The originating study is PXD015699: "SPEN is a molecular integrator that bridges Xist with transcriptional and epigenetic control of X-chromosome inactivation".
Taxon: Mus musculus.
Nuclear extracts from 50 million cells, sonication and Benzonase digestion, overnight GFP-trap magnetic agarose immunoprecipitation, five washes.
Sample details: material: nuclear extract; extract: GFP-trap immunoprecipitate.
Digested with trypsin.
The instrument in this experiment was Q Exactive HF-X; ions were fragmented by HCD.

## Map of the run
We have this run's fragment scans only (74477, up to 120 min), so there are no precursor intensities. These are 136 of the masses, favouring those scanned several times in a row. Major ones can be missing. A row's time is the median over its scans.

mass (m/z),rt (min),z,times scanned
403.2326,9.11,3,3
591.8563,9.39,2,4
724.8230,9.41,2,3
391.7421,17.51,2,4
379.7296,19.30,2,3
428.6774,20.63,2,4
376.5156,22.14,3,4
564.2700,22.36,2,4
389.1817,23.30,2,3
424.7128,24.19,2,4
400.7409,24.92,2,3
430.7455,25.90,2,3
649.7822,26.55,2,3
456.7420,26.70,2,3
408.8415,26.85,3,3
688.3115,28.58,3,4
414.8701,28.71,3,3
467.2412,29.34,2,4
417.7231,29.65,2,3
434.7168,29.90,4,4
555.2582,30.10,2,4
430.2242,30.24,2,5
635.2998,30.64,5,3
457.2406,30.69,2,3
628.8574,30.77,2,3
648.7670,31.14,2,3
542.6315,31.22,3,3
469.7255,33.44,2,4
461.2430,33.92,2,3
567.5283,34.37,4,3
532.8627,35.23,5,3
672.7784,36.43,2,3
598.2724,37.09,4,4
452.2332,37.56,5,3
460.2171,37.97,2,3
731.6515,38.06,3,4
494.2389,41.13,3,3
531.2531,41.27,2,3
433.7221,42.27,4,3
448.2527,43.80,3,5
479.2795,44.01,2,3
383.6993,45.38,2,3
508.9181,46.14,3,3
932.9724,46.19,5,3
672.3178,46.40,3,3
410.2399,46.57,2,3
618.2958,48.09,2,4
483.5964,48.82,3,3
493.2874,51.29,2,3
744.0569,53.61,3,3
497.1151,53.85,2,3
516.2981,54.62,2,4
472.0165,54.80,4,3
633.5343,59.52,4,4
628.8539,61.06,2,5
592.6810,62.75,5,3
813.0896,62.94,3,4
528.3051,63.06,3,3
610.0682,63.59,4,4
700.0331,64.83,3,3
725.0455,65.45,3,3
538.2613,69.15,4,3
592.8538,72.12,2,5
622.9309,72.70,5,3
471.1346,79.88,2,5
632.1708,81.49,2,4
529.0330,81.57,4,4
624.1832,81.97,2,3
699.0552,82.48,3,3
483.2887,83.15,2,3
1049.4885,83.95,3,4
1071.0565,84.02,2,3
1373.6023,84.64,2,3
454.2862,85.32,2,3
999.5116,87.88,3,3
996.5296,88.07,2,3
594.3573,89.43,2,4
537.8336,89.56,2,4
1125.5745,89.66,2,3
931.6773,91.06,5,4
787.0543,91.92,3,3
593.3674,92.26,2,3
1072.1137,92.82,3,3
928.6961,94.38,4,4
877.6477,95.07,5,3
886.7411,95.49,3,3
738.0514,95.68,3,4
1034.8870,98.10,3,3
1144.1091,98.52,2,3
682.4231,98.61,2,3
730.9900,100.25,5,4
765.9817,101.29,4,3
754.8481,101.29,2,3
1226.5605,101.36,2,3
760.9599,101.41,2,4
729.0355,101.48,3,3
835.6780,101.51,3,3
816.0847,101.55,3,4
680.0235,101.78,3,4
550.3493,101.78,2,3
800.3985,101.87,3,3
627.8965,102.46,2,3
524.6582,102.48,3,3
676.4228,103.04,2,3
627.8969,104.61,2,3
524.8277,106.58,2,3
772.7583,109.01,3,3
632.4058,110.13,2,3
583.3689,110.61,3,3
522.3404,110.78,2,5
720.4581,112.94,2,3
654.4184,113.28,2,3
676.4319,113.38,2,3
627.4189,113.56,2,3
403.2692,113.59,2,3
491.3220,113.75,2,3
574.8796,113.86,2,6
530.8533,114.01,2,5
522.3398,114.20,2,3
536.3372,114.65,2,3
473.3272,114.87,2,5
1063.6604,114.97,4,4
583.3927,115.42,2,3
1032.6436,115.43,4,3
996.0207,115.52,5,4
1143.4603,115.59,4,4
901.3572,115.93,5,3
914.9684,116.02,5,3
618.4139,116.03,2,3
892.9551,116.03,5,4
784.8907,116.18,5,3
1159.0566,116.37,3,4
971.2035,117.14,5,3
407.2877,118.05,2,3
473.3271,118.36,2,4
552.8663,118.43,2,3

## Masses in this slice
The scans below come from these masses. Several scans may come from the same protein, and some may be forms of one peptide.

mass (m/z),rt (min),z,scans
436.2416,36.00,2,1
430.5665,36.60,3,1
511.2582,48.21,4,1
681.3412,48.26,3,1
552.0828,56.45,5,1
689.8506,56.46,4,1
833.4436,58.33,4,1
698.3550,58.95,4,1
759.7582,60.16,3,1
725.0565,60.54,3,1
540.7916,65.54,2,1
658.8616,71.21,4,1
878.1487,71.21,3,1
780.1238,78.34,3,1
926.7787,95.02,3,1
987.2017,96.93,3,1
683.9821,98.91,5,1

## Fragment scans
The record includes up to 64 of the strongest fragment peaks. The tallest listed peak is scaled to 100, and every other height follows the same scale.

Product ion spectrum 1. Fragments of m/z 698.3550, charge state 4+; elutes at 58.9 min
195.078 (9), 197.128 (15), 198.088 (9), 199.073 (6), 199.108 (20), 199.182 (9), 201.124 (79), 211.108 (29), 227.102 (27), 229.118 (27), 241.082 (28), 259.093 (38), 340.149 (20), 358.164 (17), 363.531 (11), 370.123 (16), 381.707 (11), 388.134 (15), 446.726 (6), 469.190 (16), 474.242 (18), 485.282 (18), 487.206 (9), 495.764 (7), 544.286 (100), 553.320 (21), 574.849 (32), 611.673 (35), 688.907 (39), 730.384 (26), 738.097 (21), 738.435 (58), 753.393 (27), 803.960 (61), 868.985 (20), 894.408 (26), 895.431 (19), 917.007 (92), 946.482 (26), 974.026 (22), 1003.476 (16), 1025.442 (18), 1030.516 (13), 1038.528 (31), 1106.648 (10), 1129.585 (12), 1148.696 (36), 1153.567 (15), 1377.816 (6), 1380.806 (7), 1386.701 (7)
Top hit: EVEEEVENPEMVDLPEKLKHQLR
Confidence: 0.99
From: Metastasis-associated protein MTA1 (Mta1, Q8K4B0)
Ions assigned:
* 199.11 = int. PE-CO
* 201.12 = a2
* 211.11 = b2-H2O
* 227.10 = int. PE
* 229.12 = b2
* 241.08 = int. EE-H2O
* 259.09 = int. EE
* 340.15 = b3-H2O
* 358.16 = b3
* 370.12 = int. EEE-H2O
* 388.13 = int. EEE
* 469.19 = b4-H2O
* 487.21 = b4
* 553.32 = y4
* 574.85 = y9^2
* 611.67 = y15^3
* 688.91 = y11^2
* 738.44 = y12^2
* 803.96 = y13^2
* 917.01 = y15^2
* 974.03 = y16^2
* 1148.70 = y9

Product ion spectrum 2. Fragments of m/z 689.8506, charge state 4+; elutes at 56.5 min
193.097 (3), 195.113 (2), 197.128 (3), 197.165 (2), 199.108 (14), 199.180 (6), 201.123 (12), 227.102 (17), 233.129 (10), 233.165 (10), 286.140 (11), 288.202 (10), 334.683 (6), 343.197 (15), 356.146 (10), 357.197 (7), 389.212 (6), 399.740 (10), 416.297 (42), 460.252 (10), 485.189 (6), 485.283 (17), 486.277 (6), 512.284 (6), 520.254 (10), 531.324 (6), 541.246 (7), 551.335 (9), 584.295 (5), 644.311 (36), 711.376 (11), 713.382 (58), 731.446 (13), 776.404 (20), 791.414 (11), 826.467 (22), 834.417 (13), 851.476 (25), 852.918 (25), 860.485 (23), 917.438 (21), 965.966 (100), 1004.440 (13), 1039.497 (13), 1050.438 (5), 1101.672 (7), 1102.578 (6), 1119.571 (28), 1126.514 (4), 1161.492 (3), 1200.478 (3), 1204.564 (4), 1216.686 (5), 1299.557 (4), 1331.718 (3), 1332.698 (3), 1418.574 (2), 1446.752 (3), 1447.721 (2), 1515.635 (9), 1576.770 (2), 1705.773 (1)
Top hit: VDKEQLLPEEEDDDLKEVTDLRK
Confidence: 0.99
From: Leucine-rich repeat and calponin homology domain-containing protein 2 (Lrch2, Q3UMG5)
Ions assigned:
* 199.11 = int. PE-CO
* 201.12 = int. VT
* 227.10 = int. PE
* 343.20 = b3
* 356.15 = int. PEE
* 357.20 = b6^2
* 416.30 = y3
* 485.19 = int. PEEE
* 486.28 = y8-NH3^2
* 531.32 = y4
* 551.34 = y9^2
* 644.31 = y16^3
* 713.38 = b6
* 731.45 = y6
* 826.47 = b7
* 852.92 = y14^2
* 860.49 = y7
* 917.44 = y15^2
* 965.97 = y16^2
* 1101.67 = y9
* 1216.69 = y10
* 1331.72 = y11
* 1446.75 = y12

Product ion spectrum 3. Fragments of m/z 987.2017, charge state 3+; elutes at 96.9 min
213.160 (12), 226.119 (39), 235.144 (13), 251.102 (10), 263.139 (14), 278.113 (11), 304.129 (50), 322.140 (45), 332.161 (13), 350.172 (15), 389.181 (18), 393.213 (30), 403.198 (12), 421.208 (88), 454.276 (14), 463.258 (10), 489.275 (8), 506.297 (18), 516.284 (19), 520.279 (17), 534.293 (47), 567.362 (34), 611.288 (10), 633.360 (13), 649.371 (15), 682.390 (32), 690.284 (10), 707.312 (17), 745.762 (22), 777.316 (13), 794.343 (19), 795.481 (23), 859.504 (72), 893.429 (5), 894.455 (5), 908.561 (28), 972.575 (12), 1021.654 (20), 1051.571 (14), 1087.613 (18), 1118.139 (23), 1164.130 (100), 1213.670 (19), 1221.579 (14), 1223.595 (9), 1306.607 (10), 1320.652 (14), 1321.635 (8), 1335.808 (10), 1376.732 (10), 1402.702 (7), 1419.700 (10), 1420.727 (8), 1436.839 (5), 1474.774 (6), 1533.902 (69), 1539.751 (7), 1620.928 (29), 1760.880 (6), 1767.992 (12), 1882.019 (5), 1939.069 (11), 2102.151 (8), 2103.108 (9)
Top hit: ASYVIVPQYGNFSPTSNLLLLDLGHLK
Confidence: 0.99
From: Intermembrane lipid transfer protein VPS13A (Vps13a, Q5H8C4)
Ions assigned:
* 213.16 = int. VI
* 226.12 = int. PQ
* 235.14 = int. YV-CO
* 251.10 = int. SY
* 263.14 = int. YV
* 304.13 = b3-H2O
* 322.14 = b3
* 332.16 = int. FSP
* 350.17 = int. SYV
* 389.18 = int. PQY
* 393.21 = a4
* 403.20 = b4-H2O
* 421.21 = b4
* 454.28 = y4
* 463.26 = int. SYVI
* 506.30 = a5
* 516.28 = b5-H2O
* 534.29 = b5
* 567.36 = y5
* 633.36 = b6
* 682.39 = y6
* 707.31 = int. PQYGNF
* 795.48 = y7
* 908.56 = y8
* 1021.65 = y9
* 1051.57 = y19^2
* 1164.13 = y21^2
* 1213.67 = y22^2
* 1321.64 = b12-H2O
* 1335.81 = y12
* 1436.84 = y13
* 1533.90 = y14
* 1620.93 = y15
* 1767.99 = y16
* 1882.02 = y17
* 1939.07 = y18
* 2102.15 = y19

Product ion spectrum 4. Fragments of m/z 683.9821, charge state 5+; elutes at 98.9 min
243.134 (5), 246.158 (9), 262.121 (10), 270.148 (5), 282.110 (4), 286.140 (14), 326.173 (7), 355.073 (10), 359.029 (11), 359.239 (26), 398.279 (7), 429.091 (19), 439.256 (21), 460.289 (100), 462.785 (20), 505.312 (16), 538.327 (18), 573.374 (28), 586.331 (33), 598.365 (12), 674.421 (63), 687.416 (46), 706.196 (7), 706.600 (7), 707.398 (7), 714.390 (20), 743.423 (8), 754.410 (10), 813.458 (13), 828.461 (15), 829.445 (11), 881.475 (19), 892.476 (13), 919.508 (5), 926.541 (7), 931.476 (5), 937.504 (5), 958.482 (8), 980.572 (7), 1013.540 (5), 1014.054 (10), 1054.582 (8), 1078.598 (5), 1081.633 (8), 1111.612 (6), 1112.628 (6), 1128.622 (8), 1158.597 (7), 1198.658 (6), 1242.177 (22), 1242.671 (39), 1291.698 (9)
Top hit: LTSKKPSPEILMSLEELEKTLDVFNITIAR
Confidence: 0.90
From: Intermembrane lipid transfer protein VPS13A (Vps13a, Q5H8C4)
Ions assigned:
* 246.16 = y2
* 359.24 = y3
* 460.29 = y4
* 573.37 = y5
* 687.42 = y6
* 828.46 = b22^3
* 881.48 = y15^2
* 892.48 = b16^2
* 937.50 = y16-NH3^2
* 1013.54 = b18^2
* 1081.63 = b10
* 1111.61 = y19^2
* 1242.18 = b22^2
* 1242.67 = b22^2 isotope
* 1291.70 = b23^2

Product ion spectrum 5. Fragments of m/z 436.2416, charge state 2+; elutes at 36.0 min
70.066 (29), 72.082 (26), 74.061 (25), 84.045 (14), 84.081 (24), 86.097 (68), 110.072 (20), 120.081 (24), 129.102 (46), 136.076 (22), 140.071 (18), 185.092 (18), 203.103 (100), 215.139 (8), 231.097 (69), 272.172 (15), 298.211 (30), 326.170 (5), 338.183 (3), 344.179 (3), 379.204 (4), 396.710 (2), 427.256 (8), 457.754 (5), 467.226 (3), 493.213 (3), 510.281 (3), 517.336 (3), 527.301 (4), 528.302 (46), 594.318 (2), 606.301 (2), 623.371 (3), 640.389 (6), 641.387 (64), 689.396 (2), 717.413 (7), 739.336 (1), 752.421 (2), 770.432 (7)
Top hit: TEITELR(+10)
Confidence: 0.99
From: Keratin, type I cytoskeletal 42 (Krt42, Q6IFX2) (or a close relative)
Ions assigned:
* 74.06 = a1
* 84.05 = immonium E-H2O
* 86.10 = immonium L/I
* 203.10 = a2
* 215.14 = int. IT
* 231.10 = b2
* 298.21 = y2
* 326.17 = b3-H2O
* 344.18 = b3
* 427.26 = y3
* 528.30 = y4
* 623.37 = y5-H2O
* 641.39 = y5
* 752.42 = y6-H2O
* 770.43 = y6

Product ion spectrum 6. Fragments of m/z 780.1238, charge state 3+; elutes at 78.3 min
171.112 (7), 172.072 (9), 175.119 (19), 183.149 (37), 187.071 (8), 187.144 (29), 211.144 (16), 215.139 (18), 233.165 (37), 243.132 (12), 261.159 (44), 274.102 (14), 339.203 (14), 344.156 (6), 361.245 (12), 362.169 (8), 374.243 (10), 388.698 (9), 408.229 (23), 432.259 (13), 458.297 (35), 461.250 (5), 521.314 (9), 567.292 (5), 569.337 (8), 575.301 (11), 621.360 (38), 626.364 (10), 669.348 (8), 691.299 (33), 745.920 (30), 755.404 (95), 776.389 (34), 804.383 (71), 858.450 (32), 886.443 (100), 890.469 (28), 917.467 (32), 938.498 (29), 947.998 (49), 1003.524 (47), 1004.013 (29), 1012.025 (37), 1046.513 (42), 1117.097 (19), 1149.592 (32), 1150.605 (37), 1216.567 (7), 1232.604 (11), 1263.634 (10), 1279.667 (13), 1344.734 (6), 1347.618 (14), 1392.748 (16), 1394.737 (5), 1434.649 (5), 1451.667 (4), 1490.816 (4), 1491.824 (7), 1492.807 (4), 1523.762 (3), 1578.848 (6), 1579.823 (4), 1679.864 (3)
Top hit: LFFILLTPANHSVADKIPLTK
Confidence: 0.90
From: Intermembrane lipid transfer protein VPS13A (Vps13a, Q5H8C4)
Ions assigned:
* 233.17 = a2
* 261.16 = b2
* 361.25 = y3
* 408.23 = b3
* 458.30 = y4
* 521.31 = b4
* 745.92 = y14^2

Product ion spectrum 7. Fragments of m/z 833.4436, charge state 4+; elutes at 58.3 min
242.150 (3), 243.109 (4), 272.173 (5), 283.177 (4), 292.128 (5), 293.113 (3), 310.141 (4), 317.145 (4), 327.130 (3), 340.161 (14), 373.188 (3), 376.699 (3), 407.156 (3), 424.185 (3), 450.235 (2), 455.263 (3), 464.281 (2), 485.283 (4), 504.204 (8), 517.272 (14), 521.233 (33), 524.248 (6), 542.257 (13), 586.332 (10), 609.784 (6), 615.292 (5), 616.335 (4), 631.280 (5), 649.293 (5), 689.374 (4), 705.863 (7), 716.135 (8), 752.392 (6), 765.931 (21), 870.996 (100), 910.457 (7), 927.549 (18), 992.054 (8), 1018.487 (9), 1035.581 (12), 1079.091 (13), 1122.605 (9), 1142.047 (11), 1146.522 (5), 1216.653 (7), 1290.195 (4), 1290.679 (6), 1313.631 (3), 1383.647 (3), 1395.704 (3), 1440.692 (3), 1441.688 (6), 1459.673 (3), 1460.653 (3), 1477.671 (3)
Top hit: QSTPQPLFSTSSSEIPLPESLHTKPNVRPR
Confidence: 0.90
From: Mediator of DNA damage checkpoint protein 1 (Mdc1, Q5PSV9)
Ions assigned:
* 272.17 = y2
* 317.15 = b3
* 524.25 = b5-H2O
* 542.26 = b5
* 752.39 = b7
* 765.93 = y13^2
* 871.00 = y15^2
* 927.55 = y16^2
* 992.05 = y17^2
* 1035.58 = y18^2
* 1079.09 = y19^2
* 1122.61 = y20^2
* 1216.65 = y22^2
* 1290.20 = y23^2
* 1459.67 = b14-H2O
* 1460.65 = b14-NH3
* 1477.67 = b14

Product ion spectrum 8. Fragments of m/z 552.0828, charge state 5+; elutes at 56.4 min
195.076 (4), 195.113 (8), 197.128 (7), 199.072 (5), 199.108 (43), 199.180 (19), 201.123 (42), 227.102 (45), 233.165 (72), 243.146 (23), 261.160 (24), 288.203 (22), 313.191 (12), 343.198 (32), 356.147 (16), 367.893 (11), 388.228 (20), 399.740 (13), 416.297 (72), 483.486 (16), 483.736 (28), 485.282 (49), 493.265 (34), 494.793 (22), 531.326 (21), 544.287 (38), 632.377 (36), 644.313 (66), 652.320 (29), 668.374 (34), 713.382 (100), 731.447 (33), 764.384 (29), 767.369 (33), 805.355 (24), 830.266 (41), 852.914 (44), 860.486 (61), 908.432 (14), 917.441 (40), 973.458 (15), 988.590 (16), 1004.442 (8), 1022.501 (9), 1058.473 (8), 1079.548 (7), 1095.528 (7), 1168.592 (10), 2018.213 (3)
The same neutral mass as scan 2, at another charge and at about the same time. Shared peaks include that scan's b6, y3, y4, y6, y7, y14^2, y15^2 and y16^3.
Top hit: VDKEQLLPEEEDDDLKEVTDLRK
Confidence: 0.99
From: Leucine-rich repeat and calponin homology domain-containing protein 2 (Lrch2, Q3UMG5)
Ions assigned:
* 199.11 = int. PE-CO
* 201.12 = int. VT
* 227.10 = int. PE
* 343.20 = b3
* 356.15 = int. PEE
* 367.89 = y9^3
* 416.30 = y3
* 494.79 = y8^2
* 531.33 = y4
* 632.38 = y5
* 644.31 = y16^3
* 713.38 = b6
* 731.45 = y6
* 852.91 = y14^2
* 860.49 = y7
* 908.43 = y15-H2O^2
* 917.44 = y15^2
* 988.59 = y8
* 1022.50 = y17^2

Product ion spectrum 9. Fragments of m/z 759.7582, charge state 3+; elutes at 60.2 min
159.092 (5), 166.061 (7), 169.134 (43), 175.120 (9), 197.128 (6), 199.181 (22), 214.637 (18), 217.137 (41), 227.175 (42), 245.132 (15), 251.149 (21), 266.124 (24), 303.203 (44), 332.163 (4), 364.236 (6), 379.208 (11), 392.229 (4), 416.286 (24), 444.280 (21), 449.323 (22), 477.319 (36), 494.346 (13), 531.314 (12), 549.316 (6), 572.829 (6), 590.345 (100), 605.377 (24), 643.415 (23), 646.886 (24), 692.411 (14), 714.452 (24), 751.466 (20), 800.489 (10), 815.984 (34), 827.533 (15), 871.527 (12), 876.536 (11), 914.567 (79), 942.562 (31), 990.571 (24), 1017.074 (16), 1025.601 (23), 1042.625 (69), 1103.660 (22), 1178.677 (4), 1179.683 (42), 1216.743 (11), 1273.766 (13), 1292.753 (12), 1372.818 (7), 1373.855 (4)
Top hit: LMSTVDPKLNHVAAGLVSPSLK
Confidence: 0.90
From: Serine and arginine-rich splicing factor 11 (Srsf11, E9Q6E5)
Ions assigned:
* 217.14 = a2
* 245.13 = b2
* 332.16 = b3
* 392.23 = y8-NH3^2
* 444.28 = y4
* 531.31 = y5
* 800.49 = y8
* 815.98 = y16^2
* 871.53 = y9
* 942.56 = y10
* 1017.07 = y20^2
* 1178.68 = y12
Likely co-fragmented peptide: LLIHQSLAGGIIGVK (2+, m/z 759.97): b2 227.18, y3 303.20, y4 416.29, b4 477.32, b5 605.38, y7 643.42, b6 692.41, y8 714.45, y9 827.53, b8 876.54, y10 914.57, b10 990.57, y11 1042.63, b11 1103.66, y12 1179.68, b12 1216.74, b13 1273.77

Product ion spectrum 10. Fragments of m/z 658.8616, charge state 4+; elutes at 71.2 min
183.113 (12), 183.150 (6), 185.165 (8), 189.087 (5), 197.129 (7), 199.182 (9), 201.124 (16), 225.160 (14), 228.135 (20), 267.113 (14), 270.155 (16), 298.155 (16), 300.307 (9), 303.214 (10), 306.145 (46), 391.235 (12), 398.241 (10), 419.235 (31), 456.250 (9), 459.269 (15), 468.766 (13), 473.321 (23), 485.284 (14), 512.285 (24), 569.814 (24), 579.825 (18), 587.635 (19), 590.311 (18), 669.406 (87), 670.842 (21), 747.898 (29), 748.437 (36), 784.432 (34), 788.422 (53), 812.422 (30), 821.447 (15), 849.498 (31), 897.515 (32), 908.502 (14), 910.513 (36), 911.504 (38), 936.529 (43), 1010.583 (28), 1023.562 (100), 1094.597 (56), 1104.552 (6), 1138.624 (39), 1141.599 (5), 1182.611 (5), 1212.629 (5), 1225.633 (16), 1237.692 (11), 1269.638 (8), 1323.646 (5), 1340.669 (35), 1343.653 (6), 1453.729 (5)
Top hit: GLVGAVTRPTGGIIDMASSTFQGIKR
Confidence: 0.99
From: Intermembrane lipid transfer protein VPS13A (Vps13a, Q5H8C4)
Ions assigned:
* 183.11 = int. VT-H2O
* 189.09 = int. ST
* 201.12 = int. VT
* 228.14 = int. VGA
* 303.21 = y2
* 398.24 = b5
* 468.77 = y8^2
* 473.32 = y4
* 512.29 = y9^2
* 670.84 = y12^2
* 788.42 = y23^3
* 812.42 = y15^2
* 821.45 = y24^3
* 849.50 = y7
* 936.53 = y8
* 1023.56 = y9
* 1094.60 = y10
* 1225.63 = y11
* 1323.65 = y12-NH3
* 1340.67 = y12

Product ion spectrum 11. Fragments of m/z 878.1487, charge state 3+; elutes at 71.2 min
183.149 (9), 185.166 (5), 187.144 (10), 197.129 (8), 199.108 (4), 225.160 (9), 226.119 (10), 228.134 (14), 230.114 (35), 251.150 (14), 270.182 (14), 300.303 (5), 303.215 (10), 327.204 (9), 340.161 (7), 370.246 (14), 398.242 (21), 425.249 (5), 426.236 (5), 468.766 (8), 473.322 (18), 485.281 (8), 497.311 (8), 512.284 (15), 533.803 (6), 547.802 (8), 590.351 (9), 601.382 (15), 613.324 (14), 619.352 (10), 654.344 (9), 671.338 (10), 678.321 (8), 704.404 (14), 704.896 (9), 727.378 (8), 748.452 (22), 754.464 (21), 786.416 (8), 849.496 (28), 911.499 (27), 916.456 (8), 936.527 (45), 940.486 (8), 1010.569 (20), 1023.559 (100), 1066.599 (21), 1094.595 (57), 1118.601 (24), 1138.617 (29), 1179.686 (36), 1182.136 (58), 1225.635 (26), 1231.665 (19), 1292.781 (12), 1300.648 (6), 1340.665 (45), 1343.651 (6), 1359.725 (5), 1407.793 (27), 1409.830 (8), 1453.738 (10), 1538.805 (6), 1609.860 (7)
Same neutral mass as scan 10, in a different charge state and at about the same time. Shared peaks include that scan's y7, y8, y8^2, y9, y9^2, y10, y11 and y12.
Top hit: GLVGAVTRPTGGIIDMASSTFQGIKR
Confidence: 0.99
From: Intermembrane lipid transfer protein VPS13A (Vps13a, Q5H8C4)
Ions assigned:
* 199.11 = int. PT
* 228.13 = int. VGA
* 270.18 = b3
* 303.22 = y2
* 327.20 = b4
* 370.25 = a5
* 398.24 = b5
* 425.25 = y7^2
* 426.24 = int. PTGGI
* 468.77 = y8^2
* 473.32 = y4
* 497.31 = b6
* 512.28 = y9^2
* 533.80 = b12^2
* 547.80 = y10^2
* 590.35 = b13^2
* 601.38 = y5
* 613.32 = y11^2
* 704.40 = b15^2
* 727.38 = y13^2
* 748.45 = y6
* 754.46 = b8
* 849.50 = y7
* 936.53 = y8
* 1023.56 = y9
* 1066.60 = b12
* 1094.60 = y10
* 1179.69 = b13
* 1182.14 = y23^2
* 1225.64 = y11
* 1231.67 = y24^2
* 1292.78 = b14
* 1340.67 = y12
* 1407.79 = b15
* 1453.74 = y13
* 1609.86 = b17

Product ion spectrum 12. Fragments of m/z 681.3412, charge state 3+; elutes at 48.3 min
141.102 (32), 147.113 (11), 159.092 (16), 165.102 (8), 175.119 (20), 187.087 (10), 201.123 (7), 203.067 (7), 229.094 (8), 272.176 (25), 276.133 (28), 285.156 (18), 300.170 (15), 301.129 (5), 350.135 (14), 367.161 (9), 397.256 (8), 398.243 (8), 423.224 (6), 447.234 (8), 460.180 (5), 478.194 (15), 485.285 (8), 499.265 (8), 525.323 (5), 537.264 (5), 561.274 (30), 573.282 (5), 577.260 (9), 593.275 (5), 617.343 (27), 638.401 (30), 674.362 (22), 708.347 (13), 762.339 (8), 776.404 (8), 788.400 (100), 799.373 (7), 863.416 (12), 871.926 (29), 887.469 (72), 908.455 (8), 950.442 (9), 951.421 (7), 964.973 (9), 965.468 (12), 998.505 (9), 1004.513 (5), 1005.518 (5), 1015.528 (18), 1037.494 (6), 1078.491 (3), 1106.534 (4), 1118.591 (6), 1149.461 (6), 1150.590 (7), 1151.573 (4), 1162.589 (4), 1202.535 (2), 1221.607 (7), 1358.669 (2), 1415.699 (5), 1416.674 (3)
Top hit: LWNNVGHALENEKNFEK
Confidence: 0.99
From: Protein O-mannosyl-transferase TMTC3 (Tmtc3, Q8BRH0)
Ions assigned:
* 147.11 = y1
* 159.09 = immonium W
* 272.18 = a2
* 300.17 = b2
* 423.22 = y3
* 537.26 = y4
* 708.35 = y12^2
* 776.40 = y6-H2O
* 863.42 = y15-NH3^2
* 871.93 = y15^2
* 908.46 = y7
* 964.97 = y16^2
* 965.47 = y16^2 isotope
* 1005.52 = b9
* 1037.49 = y8
* 1150.59 = y9
* 1221.61 = y10
* 1358.67 = y11
* 1415.70 = y12

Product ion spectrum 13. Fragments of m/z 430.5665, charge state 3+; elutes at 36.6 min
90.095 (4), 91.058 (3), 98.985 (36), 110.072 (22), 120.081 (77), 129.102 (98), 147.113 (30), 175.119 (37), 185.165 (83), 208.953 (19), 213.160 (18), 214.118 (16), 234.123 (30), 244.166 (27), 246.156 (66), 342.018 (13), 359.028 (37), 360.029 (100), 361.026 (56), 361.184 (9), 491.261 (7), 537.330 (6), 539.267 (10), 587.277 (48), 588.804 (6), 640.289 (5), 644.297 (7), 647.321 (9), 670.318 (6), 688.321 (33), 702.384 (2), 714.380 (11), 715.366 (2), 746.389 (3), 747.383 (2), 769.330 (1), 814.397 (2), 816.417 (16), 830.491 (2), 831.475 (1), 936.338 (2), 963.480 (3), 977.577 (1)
Top hit: IVNFKTPEDAR
Confidence: 0.99
From: Intermembrane lipid transfer protein VPS13A (Vps13a, Q5H8C4)
Ions assigned:
* 120.08 = immonium F
* 175.12 = y1
* 185.17 = a2
* 213.16 = b2
* 214.12 = int. VN
* 246.16 = y2
* 361.18 = y3
* 491.26 = int. NFKT
* 539.27 = y9^2
* 587.28 = y5
* 588.80 = y10^2
* 670.32 = y6-H2O
* 688.32 = y6
* 816.42 = y7
* 963.48 = y8

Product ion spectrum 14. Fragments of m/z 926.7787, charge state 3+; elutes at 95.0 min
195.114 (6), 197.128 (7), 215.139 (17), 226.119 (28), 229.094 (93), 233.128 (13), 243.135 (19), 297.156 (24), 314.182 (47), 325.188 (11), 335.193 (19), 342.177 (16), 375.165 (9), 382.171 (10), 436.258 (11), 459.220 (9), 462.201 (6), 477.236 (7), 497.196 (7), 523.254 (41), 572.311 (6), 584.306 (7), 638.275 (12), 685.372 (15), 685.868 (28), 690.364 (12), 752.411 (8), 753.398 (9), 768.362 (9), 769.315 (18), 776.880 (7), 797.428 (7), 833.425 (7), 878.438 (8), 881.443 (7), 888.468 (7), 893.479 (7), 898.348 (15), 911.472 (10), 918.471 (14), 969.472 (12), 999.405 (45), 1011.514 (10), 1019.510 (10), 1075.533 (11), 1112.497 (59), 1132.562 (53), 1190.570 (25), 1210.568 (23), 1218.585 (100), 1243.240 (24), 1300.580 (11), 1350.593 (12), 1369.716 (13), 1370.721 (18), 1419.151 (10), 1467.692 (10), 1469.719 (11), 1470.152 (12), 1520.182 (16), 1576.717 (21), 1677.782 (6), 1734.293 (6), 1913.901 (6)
Top hit: not identified

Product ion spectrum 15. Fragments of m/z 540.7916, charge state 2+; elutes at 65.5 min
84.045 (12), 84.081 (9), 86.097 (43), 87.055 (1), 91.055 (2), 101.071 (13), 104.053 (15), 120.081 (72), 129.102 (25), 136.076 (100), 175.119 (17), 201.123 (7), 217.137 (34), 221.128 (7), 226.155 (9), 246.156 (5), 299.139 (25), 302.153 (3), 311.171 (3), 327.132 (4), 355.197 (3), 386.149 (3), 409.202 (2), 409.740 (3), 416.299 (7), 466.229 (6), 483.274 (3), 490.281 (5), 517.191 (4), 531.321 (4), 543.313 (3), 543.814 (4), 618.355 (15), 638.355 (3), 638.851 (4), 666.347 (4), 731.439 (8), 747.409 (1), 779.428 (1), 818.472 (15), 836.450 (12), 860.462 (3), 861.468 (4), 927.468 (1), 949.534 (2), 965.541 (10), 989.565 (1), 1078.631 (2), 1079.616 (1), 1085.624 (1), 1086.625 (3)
Top hit: MIGLTVGFDK
Confidence: 0.99
From: Intermembrane lipid transfer protein VPS13A (Vps13a, Q5H8C4)
Ions assigned:
* 84.08 = immonium K-NH3
* 86.10 = immonium L/I
* 104.05 = immonium M
* 120.08 = immonium F
* 129.10 = y1-H2O
* 217.14 = a2
* 302.15 = b3
* 466.23 = y4
* 666.35 = y6
* 779.43 = y7
* 836.45 = y8
* 949.53 = y9
Likely co-fragmented peptide: YYQSLFSLSDLKR (3+, m/z 540.62): y1 175.12, b2 327.13, y3 416.30, y4 531.32, y5 618.36, y6 731.44, y7 818.47, y8 965.54

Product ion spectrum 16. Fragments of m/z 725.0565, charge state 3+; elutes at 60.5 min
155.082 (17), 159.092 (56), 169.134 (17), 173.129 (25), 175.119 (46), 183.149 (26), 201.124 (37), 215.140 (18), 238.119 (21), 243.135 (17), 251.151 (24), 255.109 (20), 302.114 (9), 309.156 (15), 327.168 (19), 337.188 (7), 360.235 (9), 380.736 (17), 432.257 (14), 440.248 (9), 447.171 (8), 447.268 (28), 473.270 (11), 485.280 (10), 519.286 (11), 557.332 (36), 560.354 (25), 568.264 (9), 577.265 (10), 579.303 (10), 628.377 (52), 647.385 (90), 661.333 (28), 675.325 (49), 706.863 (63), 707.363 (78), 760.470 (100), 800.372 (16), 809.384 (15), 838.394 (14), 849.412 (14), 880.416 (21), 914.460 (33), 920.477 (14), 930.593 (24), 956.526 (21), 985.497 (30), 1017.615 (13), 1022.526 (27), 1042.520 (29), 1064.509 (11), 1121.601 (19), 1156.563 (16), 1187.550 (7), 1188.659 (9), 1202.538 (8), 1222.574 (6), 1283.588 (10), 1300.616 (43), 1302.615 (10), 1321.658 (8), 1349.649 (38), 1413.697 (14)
Top hit: SLDRALEEAGNSGILSLSGRK
Confidence: 0.99
From: Leucine-rich repeat and calponin homology domain-containing protein 2 (Lrch2, Q3UMG5)
Ions assigned:
* 173.13 = a2
* 201.12 = b2
* 215.14 = int. LE-CO
* 243.14 = int. LE
* 360.24 = y3
* 380.74 = y7^2
* 447.27 = y4
* 560.35 = y5
* 647.39 = y6
* 760.47 = y7
* 914.46 = b8
* 985.50 = b9
* 1017.62 = y10
* 1042.52 = b10
* 1156.56 = b11
* 1283.59 = b13-NH3
* 1300.62 = b13
* 1413.70 = b14

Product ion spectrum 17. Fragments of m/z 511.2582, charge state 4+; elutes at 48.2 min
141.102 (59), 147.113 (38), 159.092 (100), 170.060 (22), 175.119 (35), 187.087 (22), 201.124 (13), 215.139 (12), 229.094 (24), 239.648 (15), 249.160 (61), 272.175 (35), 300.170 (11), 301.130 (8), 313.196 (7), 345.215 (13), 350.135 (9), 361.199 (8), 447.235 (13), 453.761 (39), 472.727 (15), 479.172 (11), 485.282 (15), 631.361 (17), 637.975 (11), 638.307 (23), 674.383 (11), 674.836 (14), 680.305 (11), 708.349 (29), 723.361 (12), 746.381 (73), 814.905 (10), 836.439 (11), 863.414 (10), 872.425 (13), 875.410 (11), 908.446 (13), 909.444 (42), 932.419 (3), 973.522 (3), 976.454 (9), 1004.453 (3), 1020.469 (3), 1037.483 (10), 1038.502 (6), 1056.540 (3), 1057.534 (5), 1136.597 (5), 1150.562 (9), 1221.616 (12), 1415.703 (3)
The same neutral mass as scan 12, at another charge and at about the same time. Shared peaks include that scan's b2, y1, y7, y8, y10, y12 and y12^2.
Top hit: LWNNVGHALENEKNFEK
Confidence: 0.99
From: Protein O-mannosyl-transferase TMTC3 (Tmtc3, Q8BRH0)
Ions assigned:
* 147.11 = y1
* 159.09 = immonium W
* 272.18 = a2
* 300.17 = b2
* 708.35 = y12^2
* 814.91 = y14^2
* 863.41 = y15-NH3^2
* 875.41 = b8-NH3
* 908.45 = y7
* 1020.47 = y8-NH3
* 1037.48 = y8
* 1150.56 = y9
* 1221.62 = y10
* 1415.70 = y12

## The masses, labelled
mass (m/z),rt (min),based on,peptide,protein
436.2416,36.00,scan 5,TEITELR(+10),Krt42 (or a close relative)
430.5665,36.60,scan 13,IVNFKTPEDAR,Vps13a
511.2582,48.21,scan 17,LWNNVGHALENEKNFEK,Tmtc3
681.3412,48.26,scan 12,LWNNVGHALENEKNFEK,Tmtc3
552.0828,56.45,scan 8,VDKEQLLPEEEDDDLKEVTDLRK,Lrch2
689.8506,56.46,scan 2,VDKEQLLPEEEDDDLKEVTDLRK,Lrch2
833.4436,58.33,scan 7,QSTPQPLFSTSSSEIPLPESLHTKPNVRPR,Mdc1
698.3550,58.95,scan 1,EVEEEVENPEMVDLPEKLKHQLR,Mta1
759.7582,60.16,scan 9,LMSTVDPKLNHVAAGLVSPSLK,Srsf11
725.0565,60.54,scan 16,SLDRALEEAGNSGILSLSGRK,Lrch2
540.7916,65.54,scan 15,MIGLTVGFDK,Vps13a
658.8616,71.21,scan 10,GLVGAVTRPTGGIIDMASSTFQGIKR,Vps13a
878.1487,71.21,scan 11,GLVGAVTRPTGGIIDMASSTFQGIKR,Vps13a
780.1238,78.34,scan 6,LFFILLTPANHSVADKIPLTK,Vps13a
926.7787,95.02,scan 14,unknown,-
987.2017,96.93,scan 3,ASYVIVPQYGNFSPTSNLLLLDLGHLK,Vps13a
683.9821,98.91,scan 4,LTSKKPSPEILMSLEELEKTLDVFNITIAR,Vps13a

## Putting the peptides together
- Scans 2, 8 and 16: 2 peptides of Leucine-rich repeat and calponin homology domain-containing protein 2 (Lrch2, Q3UMG5). These scans cover residues 87-107 and 461-483 of its 773 residues.
- Scans 3, 4, 6, 10, 11, 13 and 15: 6 peptides of Intermembrane lipid transfer protein VPS13A (Vps13a, Q5H8C4). These scans cover residues 373-402, 651-677, 1466-1475, 1931-1951, 2993-3018 and 3140-3150 of its 3166 residues.